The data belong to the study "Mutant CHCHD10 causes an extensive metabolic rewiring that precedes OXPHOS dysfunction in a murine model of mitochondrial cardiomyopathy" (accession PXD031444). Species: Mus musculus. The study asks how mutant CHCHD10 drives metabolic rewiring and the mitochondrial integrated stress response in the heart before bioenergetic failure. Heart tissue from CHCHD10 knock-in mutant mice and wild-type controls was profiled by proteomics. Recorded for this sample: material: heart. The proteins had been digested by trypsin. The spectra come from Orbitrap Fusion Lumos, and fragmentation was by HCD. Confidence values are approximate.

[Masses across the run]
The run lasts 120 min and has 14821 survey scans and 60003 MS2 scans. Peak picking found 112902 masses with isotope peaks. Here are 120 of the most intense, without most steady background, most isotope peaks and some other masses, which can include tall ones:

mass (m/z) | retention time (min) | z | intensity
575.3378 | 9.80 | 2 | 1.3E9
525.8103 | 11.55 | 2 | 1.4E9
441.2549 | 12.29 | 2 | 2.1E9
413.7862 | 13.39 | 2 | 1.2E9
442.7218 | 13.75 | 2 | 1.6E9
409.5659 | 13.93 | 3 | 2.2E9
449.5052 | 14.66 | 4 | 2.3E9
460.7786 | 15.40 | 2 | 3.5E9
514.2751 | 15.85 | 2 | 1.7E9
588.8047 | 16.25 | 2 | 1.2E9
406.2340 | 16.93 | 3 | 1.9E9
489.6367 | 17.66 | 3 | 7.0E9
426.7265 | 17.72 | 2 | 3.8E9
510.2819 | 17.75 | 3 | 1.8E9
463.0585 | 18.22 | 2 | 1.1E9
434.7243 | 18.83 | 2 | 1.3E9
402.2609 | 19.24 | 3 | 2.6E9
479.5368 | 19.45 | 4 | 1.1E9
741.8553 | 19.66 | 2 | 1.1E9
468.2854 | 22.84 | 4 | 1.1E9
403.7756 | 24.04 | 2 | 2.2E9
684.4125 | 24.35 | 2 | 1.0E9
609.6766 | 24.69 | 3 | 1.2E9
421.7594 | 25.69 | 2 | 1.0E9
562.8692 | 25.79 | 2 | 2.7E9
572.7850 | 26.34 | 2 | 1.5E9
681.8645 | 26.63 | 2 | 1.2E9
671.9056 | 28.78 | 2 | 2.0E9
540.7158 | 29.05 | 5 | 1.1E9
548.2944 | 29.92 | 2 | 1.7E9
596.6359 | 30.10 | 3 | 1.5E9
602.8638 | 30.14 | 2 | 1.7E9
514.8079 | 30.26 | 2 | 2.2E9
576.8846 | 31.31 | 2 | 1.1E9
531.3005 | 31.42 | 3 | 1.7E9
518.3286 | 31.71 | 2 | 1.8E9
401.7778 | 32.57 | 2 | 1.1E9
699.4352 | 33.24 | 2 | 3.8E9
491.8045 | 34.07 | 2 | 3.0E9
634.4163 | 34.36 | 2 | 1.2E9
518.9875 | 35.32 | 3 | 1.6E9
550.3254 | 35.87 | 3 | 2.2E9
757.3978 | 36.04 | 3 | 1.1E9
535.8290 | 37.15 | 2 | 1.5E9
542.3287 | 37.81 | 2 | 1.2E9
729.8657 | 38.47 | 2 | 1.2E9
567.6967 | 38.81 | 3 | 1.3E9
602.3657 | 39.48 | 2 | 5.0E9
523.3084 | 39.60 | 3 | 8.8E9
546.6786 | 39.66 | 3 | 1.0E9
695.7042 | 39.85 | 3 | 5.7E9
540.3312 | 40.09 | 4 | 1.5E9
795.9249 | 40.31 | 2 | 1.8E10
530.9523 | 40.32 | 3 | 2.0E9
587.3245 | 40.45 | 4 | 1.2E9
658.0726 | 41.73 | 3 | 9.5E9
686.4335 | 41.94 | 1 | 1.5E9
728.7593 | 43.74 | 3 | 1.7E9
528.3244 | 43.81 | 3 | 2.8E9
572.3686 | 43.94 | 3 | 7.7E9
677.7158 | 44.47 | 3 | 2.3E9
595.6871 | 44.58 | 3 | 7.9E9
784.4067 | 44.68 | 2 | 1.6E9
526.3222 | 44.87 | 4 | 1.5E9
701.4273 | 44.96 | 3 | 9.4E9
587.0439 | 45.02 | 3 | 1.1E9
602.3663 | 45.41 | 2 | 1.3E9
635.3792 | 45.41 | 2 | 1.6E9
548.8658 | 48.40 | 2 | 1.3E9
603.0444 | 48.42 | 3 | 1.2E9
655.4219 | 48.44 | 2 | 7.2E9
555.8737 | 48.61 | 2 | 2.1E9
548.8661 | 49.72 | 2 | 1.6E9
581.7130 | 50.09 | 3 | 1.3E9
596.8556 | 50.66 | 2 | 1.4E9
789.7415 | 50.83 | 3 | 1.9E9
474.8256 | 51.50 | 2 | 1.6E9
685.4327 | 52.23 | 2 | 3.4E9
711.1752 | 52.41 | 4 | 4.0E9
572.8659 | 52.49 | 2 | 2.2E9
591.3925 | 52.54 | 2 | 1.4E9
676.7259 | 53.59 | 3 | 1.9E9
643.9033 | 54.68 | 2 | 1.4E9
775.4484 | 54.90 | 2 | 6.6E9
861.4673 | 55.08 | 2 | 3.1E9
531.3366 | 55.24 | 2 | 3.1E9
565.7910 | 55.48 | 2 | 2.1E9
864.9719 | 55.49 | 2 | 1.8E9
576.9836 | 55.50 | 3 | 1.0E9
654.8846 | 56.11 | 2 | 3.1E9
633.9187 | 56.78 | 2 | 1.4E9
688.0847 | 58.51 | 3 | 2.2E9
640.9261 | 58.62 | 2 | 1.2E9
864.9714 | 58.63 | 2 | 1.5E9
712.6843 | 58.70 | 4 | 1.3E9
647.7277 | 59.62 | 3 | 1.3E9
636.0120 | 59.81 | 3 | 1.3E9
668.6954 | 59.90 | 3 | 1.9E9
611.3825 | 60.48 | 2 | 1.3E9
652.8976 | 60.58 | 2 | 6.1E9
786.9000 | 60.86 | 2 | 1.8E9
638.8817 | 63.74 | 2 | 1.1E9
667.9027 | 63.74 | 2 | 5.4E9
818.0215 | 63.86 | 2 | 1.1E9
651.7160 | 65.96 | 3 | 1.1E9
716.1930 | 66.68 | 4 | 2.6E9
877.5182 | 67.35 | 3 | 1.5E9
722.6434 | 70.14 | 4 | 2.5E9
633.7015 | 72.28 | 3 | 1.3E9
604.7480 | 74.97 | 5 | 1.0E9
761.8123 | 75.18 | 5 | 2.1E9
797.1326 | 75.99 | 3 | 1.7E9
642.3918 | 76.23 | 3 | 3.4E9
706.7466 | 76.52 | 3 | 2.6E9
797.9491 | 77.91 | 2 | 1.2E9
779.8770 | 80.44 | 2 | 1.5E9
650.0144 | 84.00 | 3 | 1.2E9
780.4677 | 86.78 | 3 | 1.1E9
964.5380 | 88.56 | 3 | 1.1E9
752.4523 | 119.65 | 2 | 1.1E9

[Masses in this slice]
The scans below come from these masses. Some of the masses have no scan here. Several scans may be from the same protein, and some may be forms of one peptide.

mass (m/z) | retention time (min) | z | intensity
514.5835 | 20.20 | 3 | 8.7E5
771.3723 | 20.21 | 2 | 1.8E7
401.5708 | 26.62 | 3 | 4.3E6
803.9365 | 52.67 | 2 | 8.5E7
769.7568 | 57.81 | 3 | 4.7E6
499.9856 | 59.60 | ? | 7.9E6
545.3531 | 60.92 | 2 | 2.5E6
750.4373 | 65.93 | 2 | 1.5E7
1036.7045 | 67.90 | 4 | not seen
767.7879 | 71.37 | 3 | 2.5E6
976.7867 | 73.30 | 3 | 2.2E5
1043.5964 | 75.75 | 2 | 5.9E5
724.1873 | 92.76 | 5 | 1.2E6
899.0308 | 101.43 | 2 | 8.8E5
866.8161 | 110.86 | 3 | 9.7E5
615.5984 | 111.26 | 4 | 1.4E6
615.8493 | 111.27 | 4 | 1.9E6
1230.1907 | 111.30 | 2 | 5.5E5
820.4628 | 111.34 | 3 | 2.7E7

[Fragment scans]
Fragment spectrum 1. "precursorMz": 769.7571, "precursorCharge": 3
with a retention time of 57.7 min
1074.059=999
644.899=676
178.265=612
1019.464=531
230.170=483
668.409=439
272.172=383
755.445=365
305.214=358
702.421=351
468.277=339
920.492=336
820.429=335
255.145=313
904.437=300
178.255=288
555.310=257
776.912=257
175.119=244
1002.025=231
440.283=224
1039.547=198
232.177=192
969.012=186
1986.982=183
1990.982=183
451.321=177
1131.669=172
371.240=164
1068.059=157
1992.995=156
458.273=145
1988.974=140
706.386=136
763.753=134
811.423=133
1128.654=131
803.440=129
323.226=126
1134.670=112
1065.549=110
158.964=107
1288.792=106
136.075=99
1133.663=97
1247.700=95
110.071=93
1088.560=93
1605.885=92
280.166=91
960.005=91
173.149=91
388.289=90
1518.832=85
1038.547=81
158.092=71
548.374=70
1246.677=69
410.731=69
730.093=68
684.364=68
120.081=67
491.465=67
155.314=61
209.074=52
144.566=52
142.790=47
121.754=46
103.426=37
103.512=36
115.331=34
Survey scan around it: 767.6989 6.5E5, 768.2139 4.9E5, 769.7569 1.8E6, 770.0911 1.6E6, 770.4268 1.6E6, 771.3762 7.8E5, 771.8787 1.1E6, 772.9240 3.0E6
Match: [TMTpro]-YSFSDDTK[TMTpro]SPLSVPR - 0.99
Source protein: Sorbin and SH3 domain-containing protein 1 (Sorbs1, Q62417)
Fragment annotation: immonium F at 120.081, immonium Y at 136.075, y1-17 at 158.092, y1 at 175.119, y2-17 at 255.145, y2 at 272.172, cleaved tag at 305.214, y3 at 371.240, a1 at 440.283, y4 at 458.273, b1 at 468.277, b2 at 555.310, y9^2 at 644.899, y6 at 668.409, b3-18 at 684.364, y7 at 755.445, precursor-18^3 at 763.753, b8^2 at 776.912, y12^2 at 803.440, b9-18^2 at 811.423, b9^2 at 820.429, b5 at 904.437, y14^2 at 920.492, b12-18^2 at 960.005, b12^2 at 969.012, b6 at 1019.464, y9 at 1288.792, y11 at 1518.832, y12 at 1605.885

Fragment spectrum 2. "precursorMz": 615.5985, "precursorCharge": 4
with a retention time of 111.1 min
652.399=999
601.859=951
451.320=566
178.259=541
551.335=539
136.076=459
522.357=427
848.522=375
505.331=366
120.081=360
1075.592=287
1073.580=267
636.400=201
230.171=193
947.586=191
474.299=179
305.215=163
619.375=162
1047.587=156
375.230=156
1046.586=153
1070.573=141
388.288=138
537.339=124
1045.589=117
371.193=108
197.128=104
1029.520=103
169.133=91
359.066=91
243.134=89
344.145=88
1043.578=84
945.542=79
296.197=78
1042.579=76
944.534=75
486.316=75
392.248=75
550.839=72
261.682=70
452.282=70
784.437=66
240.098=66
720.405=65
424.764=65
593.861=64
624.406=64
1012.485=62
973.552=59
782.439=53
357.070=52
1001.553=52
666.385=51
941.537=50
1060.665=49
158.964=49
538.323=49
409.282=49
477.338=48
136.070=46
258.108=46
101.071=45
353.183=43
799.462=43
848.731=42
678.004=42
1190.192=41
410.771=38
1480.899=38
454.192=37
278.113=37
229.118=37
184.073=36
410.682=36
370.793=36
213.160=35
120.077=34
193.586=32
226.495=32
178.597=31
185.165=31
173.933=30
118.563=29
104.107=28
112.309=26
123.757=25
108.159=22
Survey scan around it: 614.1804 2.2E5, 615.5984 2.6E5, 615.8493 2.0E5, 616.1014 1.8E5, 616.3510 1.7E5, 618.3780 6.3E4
Match: [TMTpro]-SLFPVVLEQLDDYNAK[TMTpro] - 0.99
Source protein: Laminin subunit alpha-4 (Lama4, P97927)
Fragment annotation: immonium Q at 101.071, immonium F at 120.081, immonium Y at 136.076, internal PV-28 at 169.133, internal VL-28 at 185.165, internal PV at 197.128, internal VL at 213.160, internal LD at 229.118, internal EQ-18 at 240.098, internal LE at 243.134, internal EQ at 258.108, y2^2 at 261.682, internal YN at 278.113, internal PVV at 296.197, cleaved tag at 305.215, internal LDD at 344.145, internal LEQ-18 at 353.183, internal LEQ at 371.193, b1 at 392.248, internal PVVL at 409.282, y1 at 451.320, a2 at 477.338, b2 at 505.331, y2 at 522.357, internal PVVLE at 538.323, y3-17 at 619.375, a3 at 624.406, y3 at 636.400, b3 at 652.399, internal PVVLEQ at 666.385, y4-17 at 782.439, y4 at 799.462, b5 at 848.522, b6 at 947.586, y6-17 at 1012.485, y6 at 1029.520, b7 at 1060.665

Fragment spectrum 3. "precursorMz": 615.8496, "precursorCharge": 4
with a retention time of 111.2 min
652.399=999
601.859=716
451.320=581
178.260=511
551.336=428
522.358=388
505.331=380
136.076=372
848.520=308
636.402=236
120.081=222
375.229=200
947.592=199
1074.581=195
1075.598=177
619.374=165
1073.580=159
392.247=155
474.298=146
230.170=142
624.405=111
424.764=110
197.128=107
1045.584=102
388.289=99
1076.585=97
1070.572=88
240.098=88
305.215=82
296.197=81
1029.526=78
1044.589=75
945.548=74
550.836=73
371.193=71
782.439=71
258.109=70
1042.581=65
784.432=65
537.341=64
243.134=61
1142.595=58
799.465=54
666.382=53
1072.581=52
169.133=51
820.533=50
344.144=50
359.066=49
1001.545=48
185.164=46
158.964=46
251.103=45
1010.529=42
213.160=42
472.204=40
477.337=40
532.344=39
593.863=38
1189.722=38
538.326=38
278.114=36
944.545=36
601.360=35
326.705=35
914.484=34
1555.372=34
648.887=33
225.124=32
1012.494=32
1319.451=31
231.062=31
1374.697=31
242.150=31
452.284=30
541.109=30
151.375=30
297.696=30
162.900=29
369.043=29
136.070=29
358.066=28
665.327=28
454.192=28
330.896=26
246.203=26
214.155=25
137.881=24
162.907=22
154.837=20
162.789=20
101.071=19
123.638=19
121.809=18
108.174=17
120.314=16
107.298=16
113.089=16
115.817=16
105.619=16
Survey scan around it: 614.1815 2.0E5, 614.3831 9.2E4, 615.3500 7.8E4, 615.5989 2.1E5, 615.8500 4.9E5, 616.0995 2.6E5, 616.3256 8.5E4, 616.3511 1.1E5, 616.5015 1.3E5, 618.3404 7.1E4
Match: [TMTpro]-SLFPVVLEQLDDYNAK[TMTpro] isolated at M+1 - 0.99
Source protein: Laminin subunit alpha-4 (Lama4, P97927)
Fragment annotation: immonium Q at 101.071, immonium F at 120.081, immonium Y at 136.076, internal PV-28 at 169.133, internal VL-28 at 185.164, internal PV at 197.128, internal VL at 213.160, internal QL-28 at 214.155, internal LE-18 at 225.124, internal DD at 231.062, internal EQ-18 at 240.098, internal QL at 242.150, internal LE at 243.134, internal EQ at 258.109, internal YN at 278.114, internal PVV at 296.197, cleaved tag at 305.215, internal LDD at 344.144, internal LEQ at 371.193, b1 at 392.247, y1 at 451.320, internal QLDD at 472.204, a2 at 477.337, b2 at 505.331, y2 at 522.358, internal PVVLE at 538.326, y3-17 at 619.374, a3 at 624.405, y3 at 636.402, b3 at 652.399, internal PVVLEQ at 666.382, y4-17 at 782.439, y4 at 799.465, b5 at 848.520, y5 at 914.484, b6 at 947.592, y6-17 at 1012.494, y6 at 1029.526, y7 at 1142.595, b8 at 1189.722

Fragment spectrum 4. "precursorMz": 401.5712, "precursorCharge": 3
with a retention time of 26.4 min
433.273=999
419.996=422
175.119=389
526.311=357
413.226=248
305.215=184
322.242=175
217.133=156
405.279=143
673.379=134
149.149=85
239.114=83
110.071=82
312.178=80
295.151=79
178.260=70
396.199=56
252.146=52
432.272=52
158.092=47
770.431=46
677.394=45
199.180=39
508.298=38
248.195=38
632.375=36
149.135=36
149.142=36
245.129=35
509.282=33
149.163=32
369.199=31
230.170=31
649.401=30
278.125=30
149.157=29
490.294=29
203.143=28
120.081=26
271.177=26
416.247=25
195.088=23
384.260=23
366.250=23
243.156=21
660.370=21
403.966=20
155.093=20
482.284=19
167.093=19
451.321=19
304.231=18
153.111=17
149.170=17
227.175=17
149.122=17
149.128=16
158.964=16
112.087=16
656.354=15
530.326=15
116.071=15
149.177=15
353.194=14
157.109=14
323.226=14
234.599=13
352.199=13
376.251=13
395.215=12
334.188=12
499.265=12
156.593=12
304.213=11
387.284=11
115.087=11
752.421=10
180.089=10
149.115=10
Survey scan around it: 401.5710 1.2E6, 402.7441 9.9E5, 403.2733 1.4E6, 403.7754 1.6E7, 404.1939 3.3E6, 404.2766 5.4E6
Match: [TMTpro]-QPFLTHR - 0.99
Source protein: Laminin subunit alpha-4 (Lama4, P97927)
Fragment annotation: immonium H at 110.071, immonium R-17 at 112.087, immonium F at 120.081, y2^2 at 156.593, y1-18 at 157.109, y1-17 at 158.092, y1 at 175.119, internal PF-28 at 217.133, internal TH at 239.114, internal PF at 245.129, y2-17 at 295.151, cleaved tag at 305.215, y2 at 312.178, internal LTH-18 at 334.188, internal LTH at 352.199, y3-18 at 395.215, y3-17 at 396.199, a1 at 405.279, y3 at 413.226, b1 at 433.273, internal FLTH at 499.265, y4-18 at 508.298, y4-17 at 509.282, y4 at 526.311, b2 at 530.326, a3 at 649.401, y5-17 at 656.354, b3-17 at 660.370, y5 at 673.379, b3 at 677.394, y6-18 at 752.421, y6 at 770.431

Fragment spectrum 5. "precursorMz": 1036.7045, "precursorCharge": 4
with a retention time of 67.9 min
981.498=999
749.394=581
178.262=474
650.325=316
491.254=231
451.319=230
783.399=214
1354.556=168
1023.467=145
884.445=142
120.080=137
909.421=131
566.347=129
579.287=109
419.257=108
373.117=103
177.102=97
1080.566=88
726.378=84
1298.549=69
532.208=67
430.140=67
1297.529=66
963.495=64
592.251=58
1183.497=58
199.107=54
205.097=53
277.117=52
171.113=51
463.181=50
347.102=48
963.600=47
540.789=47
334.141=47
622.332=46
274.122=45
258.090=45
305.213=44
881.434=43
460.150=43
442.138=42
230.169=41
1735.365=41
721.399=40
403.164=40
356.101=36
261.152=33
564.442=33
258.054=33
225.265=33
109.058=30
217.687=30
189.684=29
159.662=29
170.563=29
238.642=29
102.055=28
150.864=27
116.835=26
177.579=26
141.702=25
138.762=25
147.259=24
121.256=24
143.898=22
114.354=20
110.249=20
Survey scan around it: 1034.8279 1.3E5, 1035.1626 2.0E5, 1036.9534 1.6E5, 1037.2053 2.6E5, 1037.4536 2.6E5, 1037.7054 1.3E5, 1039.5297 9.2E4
Match: [TMTpro]-NC[Carbamidomethyl]AVC[Carbamidomethyl]NC[Carbamidomethyl]GGGPC[Carbamidomethyl]DSVTGEC[Carbamidomethyl]LEEGFEVPTGC[Carbamidomethyl]DK[TMTpro] - 0.99
Source protein: Laminin subunit alpha-4 (Lama4, P97927)
Fragment annotation: immonium E at 102.055, immonium F at 120.080, internal AV at 171.113, internal GF-28 at 177.102, internal PT at 199.107, internal GF at 205.097, internal PC[Carbamidomethyl] at 258.090, internal C[Carbamidomethyl]L at 274.122, internal FE at 277.117, cleaved tag at 305.213, internal EGF at 334.141, internal GEC[Carbamidomethyl] at 347.102, internal PC[Carbamidomethyl]D at 373.117, internal EC[Carbamidomethyl]L at 403.164, b1 at 419.257, internal GPC[Carbamidomethyl]D at 430.140, y1 at 451.319, internal PC[Carbamidomethyl]DS at 460.150, internal EEGF at 463.181, y6^2 at 491.254, internal EC[Carbamidomethyl]LE at 532.208, y7^2 at 540.789, y2 at 566.347, b2 at 579.287, a3 at 622.332, b3 at 650.325, a4 at 721.399, y3 at 726.378, b4 at 749.394, y4 at 783.399, a5 at 881.434, y5 at 884.445, b5 at 909.421, y6-18 at 963.495, y6 at 981.498, b6 at 1023.467, y7 at 1080.566, b7 at 1183.497, b9 at 1297.529, b10 at 1354.556

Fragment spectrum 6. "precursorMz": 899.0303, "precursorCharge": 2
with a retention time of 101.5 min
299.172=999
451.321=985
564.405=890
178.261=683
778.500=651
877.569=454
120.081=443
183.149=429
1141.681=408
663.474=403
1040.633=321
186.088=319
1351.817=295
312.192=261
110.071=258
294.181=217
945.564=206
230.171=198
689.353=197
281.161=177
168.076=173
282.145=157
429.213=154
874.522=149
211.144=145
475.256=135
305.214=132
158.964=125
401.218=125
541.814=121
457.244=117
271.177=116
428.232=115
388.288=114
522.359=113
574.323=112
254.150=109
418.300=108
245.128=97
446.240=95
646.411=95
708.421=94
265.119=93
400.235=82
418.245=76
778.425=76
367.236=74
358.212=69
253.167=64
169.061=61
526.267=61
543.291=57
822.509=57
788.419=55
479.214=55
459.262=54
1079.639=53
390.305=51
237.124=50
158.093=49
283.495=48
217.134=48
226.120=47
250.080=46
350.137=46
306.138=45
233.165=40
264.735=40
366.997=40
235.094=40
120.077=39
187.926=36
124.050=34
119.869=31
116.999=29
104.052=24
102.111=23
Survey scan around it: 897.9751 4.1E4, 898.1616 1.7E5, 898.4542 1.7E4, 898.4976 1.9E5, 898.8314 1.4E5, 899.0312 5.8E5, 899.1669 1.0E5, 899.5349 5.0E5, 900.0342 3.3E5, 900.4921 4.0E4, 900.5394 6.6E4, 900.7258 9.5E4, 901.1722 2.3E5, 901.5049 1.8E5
Match: QGIFPITYVDVLK[TMTpro] - 0.99
Source protein: Sorbin and SH3 domain-containing protein 1 (Sorbs1, Q62417)
Fragment annotation: immonium F at 120.081, a2 at 158.093, b2-18 at 168.076, b2-17 at 169.061, internal PI-28 at 183.149, b2 at 186.088, internal PI at 211.144, internal FP-28 at 217.134, internal TY-28 at 237.124, internal FP at 245.128, internal TY at 265.119, a3 at 271.177, b3-18 at 281.161, b3-17 at 282.145, internal PIT-18 at 294.181, b3 at 299.172, cleaved tag at 305.214, internal PIT at 312.192, internal IFP at 358.212, a4 at 418.245, b4-18 at 428.232, b4-17 at 429.213, b4 at 446.240, y1 at 451.321, internal FPIT at 459.262, internal PITY at 475.256, internal TYVD at 479.214, b5-17 at 526.267, b5 at 543.291, y2 at 564.405, internal PITYV at 574.323, y3 at 663.474, internal PITYVD at 689.353, y4 at 778.500, y5 at 877.569, y6 at 1040.633, y7 at 1141.681, y9 at 1351.817

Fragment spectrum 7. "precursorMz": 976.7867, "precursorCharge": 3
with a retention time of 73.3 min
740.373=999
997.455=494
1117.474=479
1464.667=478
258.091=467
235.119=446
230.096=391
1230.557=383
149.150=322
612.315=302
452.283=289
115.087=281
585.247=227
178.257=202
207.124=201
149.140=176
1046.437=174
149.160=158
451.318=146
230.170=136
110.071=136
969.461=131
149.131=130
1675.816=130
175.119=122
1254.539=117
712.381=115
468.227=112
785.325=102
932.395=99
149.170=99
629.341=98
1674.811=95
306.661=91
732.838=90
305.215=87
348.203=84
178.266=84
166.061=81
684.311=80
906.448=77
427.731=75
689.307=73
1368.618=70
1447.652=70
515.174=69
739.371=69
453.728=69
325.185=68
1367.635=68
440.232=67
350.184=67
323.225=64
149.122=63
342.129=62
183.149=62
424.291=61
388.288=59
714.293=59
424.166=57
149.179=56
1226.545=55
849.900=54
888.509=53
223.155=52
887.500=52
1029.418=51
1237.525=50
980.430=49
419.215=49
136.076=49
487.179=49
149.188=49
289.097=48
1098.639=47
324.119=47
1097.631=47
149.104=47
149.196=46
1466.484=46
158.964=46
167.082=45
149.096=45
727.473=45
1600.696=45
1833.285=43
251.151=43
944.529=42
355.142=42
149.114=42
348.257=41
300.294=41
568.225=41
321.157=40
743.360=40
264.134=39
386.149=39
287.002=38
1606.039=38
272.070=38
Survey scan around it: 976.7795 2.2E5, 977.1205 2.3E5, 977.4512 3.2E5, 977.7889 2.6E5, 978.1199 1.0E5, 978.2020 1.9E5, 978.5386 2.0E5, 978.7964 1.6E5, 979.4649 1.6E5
Match: [TMTpro]-FC[Carbamidomethyl]QPC[Carbamidomethyl]PC[Carbamidomethyl]PLPHLANFAESC[Carbamidomethyl]YR - 0.99
Source protein: Laminin subunit alpha-4 (Lama4, P97927)
Fragment annotation: immonium H at 110.071, immonium Y at 136.076, y1 at 175.119, internal PH-28 at 207.124, internal HL-28 at 223.155, internal PC[Carbamidomethyl]-28 at 230.096, internal PH at 235.119, internal HL at 251.151, internal PC[Carbamidomethyl] at 258.091, internal C[Carbamidomethyl]Q at 289.097, cleaved tag at 305.215, y2-17 at 321.157, internal LPH at 348.203, internal PC[Carbamidomethyl]P at 355.142, internal C[Carbamidomethyl]QP at 386.149, a1 at 424.291, b1 at 452.283, internal PC[Carbamidomethyl]PL at 468.227, internal PC[Carbamidomethyl]PC[Carbamidomethyl] at 515.174, y4-17 at 568.225, y4 at 585.247, b2 at 612.315, y11^2 at 684.311, a3 at 712.381, y5 at 714.293, y12^2 at 732.838, b3 at 740.373, y6 at 785.325, b11^2 at 849.900, b12^2 at 906.448, y7 at 932.395, a5 at 969.461, b5-17 at 980.430, b5 at 997.455, y8-17 at 1029.418, y8 at 1046.437, y9 at 1117.474, a7 at 1226.545, y10 at 1230.557, b7 at 1254.539, b20-18^2 at 1368.618, b9-17 at 1447.652, b9 at 1464.667, y14 at 1674.811, y14 M+1 at 1675.816

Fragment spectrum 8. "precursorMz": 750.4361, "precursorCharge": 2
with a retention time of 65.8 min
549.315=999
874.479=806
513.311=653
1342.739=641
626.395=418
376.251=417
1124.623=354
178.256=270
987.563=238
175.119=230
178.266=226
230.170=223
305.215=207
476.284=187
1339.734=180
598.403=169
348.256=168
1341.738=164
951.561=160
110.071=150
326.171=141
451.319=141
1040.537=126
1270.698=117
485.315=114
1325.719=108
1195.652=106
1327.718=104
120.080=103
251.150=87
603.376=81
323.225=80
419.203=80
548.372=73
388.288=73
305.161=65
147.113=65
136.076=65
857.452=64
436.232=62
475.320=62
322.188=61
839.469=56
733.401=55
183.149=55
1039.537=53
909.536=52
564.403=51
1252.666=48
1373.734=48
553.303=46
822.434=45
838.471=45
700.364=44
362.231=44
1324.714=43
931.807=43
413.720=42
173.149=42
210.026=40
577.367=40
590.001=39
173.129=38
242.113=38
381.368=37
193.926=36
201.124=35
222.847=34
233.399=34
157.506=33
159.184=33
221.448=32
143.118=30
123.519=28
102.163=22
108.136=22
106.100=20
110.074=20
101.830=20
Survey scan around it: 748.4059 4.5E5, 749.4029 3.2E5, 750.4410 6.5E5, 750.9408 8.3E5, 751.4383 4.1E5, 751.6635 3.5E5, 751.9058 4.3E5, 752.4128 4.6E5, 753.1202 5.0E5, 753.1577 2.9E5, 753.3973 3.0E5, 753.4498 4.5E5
Match: [TMTpro]-AHLPLDINFR - 0.99
Source protein: Laminin subunit alpha-4 (Lama4, P97927)
Fragment annotation: immonium H at 110.071, immonium F at 120.080, y1 at 175.119, internal HL at 251.150, y2-17 at 305.161, cleaved tag at 305.215, y2 at 322.188, internal PLD at 326.171, a1 at 348.256, b1 at 376.251, y3-17 at 419.203, y3 at 436.232, b6^2 at 476.284, a2 at 485.315, b2 at 513.311, y4 at 549.315, a3 at 598.403, b3 at 626.395, internal PLDINF at 700.364, y7-17 at 857.452, y7 at 874.479, b6 at 951.561, y8 at 987.563, y9 at 1124.623

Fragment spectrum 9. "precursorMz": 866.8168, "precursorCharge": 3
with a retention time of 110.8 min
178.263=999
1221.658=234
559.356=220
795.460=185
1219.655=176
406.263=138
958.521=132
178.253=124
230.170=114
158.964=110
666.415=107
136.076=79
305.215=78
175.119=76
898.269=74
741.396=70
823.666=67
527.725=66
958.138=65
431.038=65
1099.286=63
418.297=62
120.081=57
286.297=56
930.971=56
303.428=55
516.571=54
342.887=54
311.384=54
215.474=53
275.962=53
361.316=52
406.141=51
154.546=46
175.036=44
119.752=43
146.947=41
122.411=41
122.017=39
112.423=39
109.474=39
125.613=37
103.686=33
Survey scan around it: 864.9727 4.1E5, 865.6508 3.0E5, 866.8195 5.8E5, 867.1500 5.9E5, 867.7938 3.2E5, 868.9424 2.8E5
Match: [TMTpro]-TFLEYLEYEK[TMTpro]DALSIR - 0.90
Source protein: Rab3 GTPase-activating protein non-catalytic subunit (Rab3gap2, Q8BMG7)
Fragment annotation: immonium F at 120.081, immonium Y at 136.076, y1 at 175.119, cleaved tag at 305.215, b1 at 406.263, y5 at 559.356, b3 at 666.415, b4 at 795.460, b5 at 958.521

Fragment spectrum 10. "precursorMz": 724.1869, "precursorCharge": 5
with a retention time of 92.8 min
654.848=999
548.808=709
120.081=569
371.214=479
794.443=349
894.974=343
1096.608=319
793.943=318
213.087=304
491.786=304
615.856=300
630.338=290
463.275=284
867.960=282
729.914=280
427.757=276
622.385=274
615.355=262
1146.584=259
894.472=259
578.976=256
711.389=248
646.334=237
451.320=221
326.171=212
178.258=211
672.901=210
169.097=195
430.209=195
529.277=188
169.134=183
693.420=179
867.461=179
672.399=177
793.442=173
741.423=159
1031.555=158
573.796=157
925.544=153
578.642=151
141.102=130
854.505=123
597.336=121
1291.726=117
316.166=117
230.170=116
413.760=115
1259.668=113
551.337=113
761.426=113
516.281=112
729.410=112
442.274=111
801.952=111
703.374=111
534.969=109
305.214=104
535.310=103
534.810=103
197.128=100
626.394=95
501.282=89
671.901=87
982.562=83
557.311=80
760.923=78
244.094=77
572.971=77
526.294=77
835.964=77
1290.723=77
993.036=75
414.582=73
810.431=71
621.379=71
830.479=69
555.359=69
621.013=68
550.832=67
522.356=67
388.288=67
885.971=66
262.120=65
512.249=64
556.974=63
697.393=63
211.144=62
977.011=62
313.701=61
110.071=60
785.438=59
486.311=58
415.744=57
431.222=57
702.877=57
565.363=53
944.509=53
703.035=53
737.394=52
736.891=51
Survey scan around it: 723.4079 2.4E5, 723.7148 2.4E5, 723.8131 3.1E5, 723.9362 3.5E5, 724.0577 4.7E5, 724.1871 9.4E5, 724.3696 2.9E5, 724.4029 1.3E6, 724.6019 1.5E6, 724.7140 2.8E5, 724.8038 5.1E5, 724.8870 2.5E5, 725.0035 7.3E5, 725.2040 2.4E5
Match: [TMTpro]-SSAVSPTPDITSEPPGYIYSSNFHAVK[TMTpro]R isolated at M+1 - 0.30
Source protein: Sorbin and SH3 domain-containing protein 1 (Sorbs1, Q62417), if the peptide is right
Fragment annotation: immonium H at 110.071, immonium F at 120.081, cleaved tag at 305.214, y12-18^2 at 885.971, y12^2 at 894.974, b8 at 1031.555, b9 at 1146.584, b10 at 1259.668

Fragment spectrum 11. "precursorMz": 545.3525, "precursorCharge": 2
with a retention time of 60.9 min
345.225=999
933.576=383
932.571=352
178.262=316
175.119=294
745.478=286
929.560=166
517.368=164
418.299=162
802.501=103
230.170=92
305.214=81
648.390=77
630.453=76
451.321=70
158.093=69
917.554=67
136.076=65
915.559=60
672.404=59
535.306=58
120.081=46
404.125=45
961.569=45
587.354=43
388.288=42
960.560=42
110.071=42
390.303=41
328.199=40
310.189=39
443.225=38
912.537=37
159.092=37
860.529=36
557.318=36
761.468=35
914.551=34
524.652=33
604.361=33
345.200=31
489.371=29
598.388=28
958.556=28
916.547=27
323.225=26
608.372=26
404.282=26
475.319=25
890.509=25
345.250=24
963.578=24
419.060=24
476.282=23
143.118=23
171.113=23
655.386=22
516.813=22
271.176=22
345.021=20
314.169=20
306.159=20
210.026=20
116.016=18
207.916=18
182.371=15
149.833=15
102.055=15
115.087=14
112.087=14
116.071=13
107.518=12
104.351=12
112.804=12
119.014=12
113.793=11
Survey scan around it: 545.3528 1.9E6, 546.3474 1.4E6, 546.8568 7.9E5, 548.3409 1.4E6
Match: [TMTpro]-LVIDGLR - 0.85; alternatively [TMTpro]-IVIDGLR - 0.10
Source protein: Laminin subunit alpha-4 (Lama4, P97927) (or a close relative)
Fragment annotation (best match): immonium R-17 at 112.087, internal GL-28 at 143.118, y1-17 at 158.093, internal GL at 171.113, y1 at 175.119, y2-17 at 271.176, cleaved tag at 305.214, y3-17 at 328.199, y3 at 345.225, a1 at 390.303, b1 at 418.299, y4-17 at 443.225, a2 at 489.371, b2 at 517.368, b3 at 630.453, y6 at 672.404, b4 at 745.478, b5 at 802.501

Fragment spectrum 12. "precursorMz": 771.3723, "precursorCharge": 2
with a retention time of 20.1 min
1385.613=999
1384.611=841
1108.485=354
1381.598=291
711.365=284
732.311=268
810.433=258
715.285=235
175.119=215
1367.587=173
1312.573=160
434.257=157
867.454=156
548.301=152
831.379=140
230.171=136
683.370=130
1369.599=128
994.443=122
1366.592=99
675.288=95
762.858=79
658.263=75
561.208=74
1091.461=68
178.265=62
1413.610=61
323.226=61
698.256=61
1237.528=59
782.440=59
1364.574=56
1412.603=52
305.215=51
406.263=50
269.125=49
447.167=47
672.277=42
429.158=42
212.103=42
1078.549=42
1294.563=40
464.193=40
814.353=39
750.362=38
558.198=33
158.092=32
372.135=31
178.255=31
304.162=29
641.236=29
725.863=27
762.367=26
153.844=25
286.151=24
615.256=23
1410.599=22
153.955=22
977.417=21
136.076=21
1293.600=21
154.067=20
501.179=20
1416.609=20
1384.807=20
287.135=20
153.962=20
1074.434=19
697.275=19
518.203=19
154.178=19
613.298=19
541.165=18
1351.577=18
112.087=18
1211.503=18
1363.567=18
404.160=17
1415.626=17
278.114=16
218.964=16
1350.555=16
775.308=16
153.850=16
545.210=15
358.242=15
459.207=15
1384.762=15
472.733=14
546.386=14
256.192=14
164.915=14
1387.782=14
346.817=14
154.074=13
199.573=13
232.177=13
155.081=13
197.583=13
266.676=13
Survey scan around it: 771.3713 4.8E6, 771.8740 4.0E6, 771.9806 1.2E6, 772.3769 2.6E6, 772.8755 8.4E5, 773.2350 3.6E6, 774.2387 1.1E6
Match: [TMTpro]-ENYVGPNC[Carbamidomethyl]ER - 0.99
Source protein: Laminin subunit alpha-4 (Lama4, P97927)
Fragment annotation: immonium R-17 at 112.087, immonium Y at 136.076, internal GP at 155.081, y1-17 at 158.092, y1 at 175.119, internal PN at 212.103, internal GPN at 269.125, internal NY at 278.114, y2-18 at 286.151, y2-17 at 287.135, y2 at 304.162, cleaved tag at 305.215, internal PNC[Carbamidomethyl] at 372.135, a1 at 406.263, internal GPNC[Carbamidomethyl] at 429.158, b1 at 434.257, y3-17 at 447.167, y3 at 464.193, internal PNC[Carbamidomethyl]E at 501.179, b2 at 548.301, y4-17 at 561.208, y5-17 at 658.263, y5 at 675.288, a3 at 683.370, b3 at 711.365, y6-17 at 715.285, y6 at 732.311, precursor-18^2 at 762.367, precursor-17^2 at 762.858, a4 at 782.440, b4 at 810.433, y7-17 at 814.353, y7 at 831.379, b5 at 867.454, y8-17 at 977.417, y8 at 994.443, b7 at 1078.549, y9-17 at 1091.461, y9 at 1108.485

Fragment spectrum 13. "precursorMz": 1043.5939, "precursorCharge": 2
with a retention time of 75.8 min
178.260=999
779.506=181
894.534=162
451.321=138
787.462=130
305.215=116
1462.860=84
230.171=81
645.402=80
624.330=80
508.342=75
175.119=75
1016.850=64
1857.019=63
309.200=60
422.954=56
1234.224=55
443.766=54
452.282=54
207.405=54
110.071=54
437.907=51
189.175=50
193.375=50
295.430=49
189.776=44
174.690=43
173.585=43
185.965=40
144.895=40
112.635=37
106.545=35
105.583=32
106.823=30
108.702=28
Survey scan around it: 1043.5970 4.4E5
Match: [TMTpro]-FGDLLNIDDTAK[TMTpro]R - 0.90
Source protein: Sorbin and SH3 domain-containing protein 1 (Sorbs1, Q62417)
Fragment annotation: y1 at 175.119, cleaved tag at 305.215, b1 at 452.282, b3 at 624.330, y4 at 779.506, y5 at 894.534, y10 at 1462.860

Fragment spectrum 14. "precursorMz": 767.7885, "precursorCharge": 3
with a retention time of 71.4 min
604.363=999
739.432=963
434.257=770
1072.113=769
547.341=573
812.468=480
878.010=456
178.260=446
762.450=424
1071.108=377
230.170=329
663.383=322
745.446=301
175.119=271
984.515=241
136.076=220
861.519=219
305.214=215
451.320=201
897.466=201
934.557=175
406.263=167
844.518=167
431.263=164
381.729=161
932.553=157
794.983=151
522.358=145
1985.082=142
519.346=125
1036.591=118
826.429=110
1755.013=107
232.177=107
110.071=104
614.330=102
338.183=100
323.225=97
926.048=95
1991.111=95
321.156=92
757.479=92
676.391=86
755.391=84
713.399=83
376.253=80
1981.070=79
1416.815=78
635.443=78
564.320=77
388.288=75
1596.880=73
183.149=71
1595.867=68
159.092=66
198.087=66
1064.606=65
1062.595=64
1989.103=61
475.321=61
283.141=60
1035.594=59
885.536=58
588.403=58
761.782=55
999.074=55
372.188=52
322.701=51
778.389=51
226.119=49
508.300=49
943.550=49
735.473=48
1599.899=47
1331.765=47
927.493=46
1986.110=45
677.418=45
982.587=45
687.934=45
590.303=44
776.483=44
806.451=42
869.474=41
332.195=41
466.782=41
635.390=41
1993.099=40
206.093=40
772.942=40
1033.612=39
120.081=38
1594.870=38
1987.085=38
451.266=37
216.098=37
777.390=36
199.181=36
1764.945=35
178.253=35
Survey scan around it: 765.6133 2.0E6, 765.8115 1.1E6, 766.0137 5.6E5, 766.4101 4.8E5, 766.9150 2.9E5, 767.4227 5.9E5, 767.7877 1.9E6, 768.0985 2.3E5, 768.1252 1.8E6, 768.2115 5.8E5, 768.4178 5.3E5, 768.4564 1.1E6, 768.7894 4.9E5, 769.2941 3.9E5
Match: [TMTpro]-ELPLQK[TMTpro]GDVVYIYR - 0.99
Source protein: Sorbin and SH3 domain-containing protein 1 (Sorbs1, Q62417)
Fragment annotation: immonium Y at 136.076, y1 at 175.119, cleaved tag at 305.214, y2-17 at 321.156, y2 at 338.183, a1 at 406.263, b1 at 434.257, y3 at 451.266, a2 at 519.346, b2 at 547.341, y4 at 614.330, b7^2 at 687.934, y5 at 713.399, b8^2 at 745.446, b4 at 757.479, precursor-18^3 at 761.782, y10^2 at 772.942, b9^2 at 794.983, y6 at 812.468, b10^2 at 844.518, y12^2 at 878.010, b5 at 885.536, b11^2 at 926.048, y7 at 927.493, y13^2 at 934.557, internal PLQK[TMTpro]GD at 943.550, b12^2 at 982.587, y8 at 984.515, y9 at 1416.815, y12 at 1755.013

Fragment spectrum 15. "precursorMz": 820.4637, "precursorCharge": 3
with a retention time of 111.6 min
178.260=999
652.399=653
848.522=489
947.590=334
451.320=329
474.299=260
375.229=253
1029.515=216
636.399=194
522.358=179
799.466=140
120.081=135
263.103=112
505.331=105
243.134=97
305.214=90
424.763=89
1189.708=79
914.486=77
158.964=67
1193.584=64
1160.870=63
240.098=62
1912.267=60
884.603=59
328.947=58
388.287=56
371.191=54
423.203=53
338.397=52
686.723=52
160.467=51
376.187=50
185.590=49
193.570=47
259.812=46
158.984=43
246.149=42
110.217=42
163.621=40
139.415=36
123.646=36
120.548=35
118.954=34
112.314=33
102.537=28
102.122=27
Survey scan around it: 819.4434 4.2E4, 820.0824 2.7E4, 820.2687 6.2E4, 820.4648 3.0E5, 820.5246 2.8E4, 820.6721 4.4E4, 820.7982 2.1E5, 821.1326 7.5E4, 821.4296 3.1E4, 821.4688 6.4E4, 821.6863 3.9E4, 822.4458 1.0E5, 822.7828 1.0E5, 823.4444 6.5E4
Same neutral mass as scan 2, in a different charge state and at about the same time. Recurring here: that scan's b3, b5, b6, y1, y2, y3, y4 and y6.
Match: [TMTpro]-SLFPVVLEQLDDYNAK[TMTpro] - 0.99
Source protein: Laminin subunit alpha-4 (Lama4, P97927)
Fragment annotation: immonium F at 120.081, internal LE at 243.134, cleaved tag at 305.214, internal LEQ at 371.191, y1 at 451.320, b2 at 505.331, y2 at 522.358, y3 at 636.399, b3 at 652.399, y4 at 799.466, b5 at 848.522, y5 at 914.486, b6 at 947.590, y6 at 1029.515, b8 at 1189.708

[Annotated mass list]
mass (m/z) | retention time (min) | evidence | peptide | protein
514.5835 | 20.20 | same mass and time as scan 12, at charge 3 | [TMTpro]-ENYVGPNC[Carbamidomethyl]ER | Lama4
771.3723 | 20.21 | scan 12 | [TMTpro]-ENYVGPNC[Carbamidomethyl]ER | Lama4
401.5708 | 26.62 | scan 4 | [TMTpro]-QPFLTHR | Lama4
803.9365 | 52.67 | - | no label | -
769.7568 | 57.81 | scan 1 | [TMTpro]-YSFSDDTK[TMTpro]SPLSVPR | Sorbs1
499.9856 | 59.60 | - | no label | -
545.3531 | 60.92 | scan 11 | [TMTpro]-LVIDGLR | Lama4 (or a close relative)
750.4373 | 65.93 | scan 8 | [TMTpro]-AHLPLDINFR | Lama4
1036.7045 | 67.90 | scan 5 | [TMTpro]-NC[Carbamidomethyl]AVC[Carbamidomethyl]NC[Carbamidomethyl]GGGPC[Carbamidomethyl]DSVTGEC[Carbamidomethyl]LEEGFEVPTGC[Carbamidomethyl]DK[TMTpro] | Lama4
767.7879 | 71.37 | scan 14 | [TMTpro]-ELPLQK[TMTpro]GDVVYIYR | Sorbs1
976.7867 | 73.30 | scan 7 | [TMTpro]-FC[Carbamidomethyl]QPC[Carbamidomethyl]PC[Carbamidomethyl]PLPHLANFAESC[Carbamidomethyl]YR | Lama4
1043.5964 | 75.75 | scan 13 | [TMTpro]-FGDLLNIDDTAK[TMTpro]R | Sorbs1
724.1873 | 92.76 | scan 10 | [TMTpro]-SSAVSPTPDITSEPPGYIYSSNFHAVK[TMTpro]R isolated at M+1 (only a guess) | Sorbs1, if the peptide is right
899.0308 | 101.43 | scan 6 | QGIFPITYVDVLK[TMTpro] | Sorbs1
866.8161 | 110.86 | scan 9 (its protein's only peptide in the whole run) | [TMTpro]-TFLEYLEYEK[TMTpro]DALSIR | Rab3gap2 (rests on one peptide)
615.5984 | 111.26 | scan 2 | [TMTpro]-SLFPVVLEQLDDYNAK[TMTpro] | Lama4
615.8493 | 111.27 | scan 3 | [TMTpro]-SLFPVVLEQLDDYNAK[TMTpro] isolated at M+1 | Lama4
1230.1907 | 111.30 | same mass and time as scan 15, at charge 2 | [TMTpro]-SLFPVVLEQLDDYNAK[TMTpro] | Lama4
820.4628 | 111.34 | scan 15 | [TMTpro]-SLFPVVLEQLDDYNAK[TMTpro] | Lama4

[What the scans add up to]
- Scans 1, 6, 13 and 14: 4 peptides of Sorbin and SH3 domain-containing protein 1 (Sorbs1, Q62417). These scans cover residues 253-267, 1033-1045, 1067-1080 and 1171-1183 of its 1290 residues. Scan 10 may belong here too.
- Scans 2, 3, 4, 5, 7, 8, 11, 12 and 15: 7 peptides of Laminin subunit alpha-4 (Lama4, P97927). These scans cover residues 128-148, 159-168, 237-268, 427-433, 462-477, 1185-1194 and 1560-1566 of its 1816 residues. 1 of the peptides could also come from a close relative.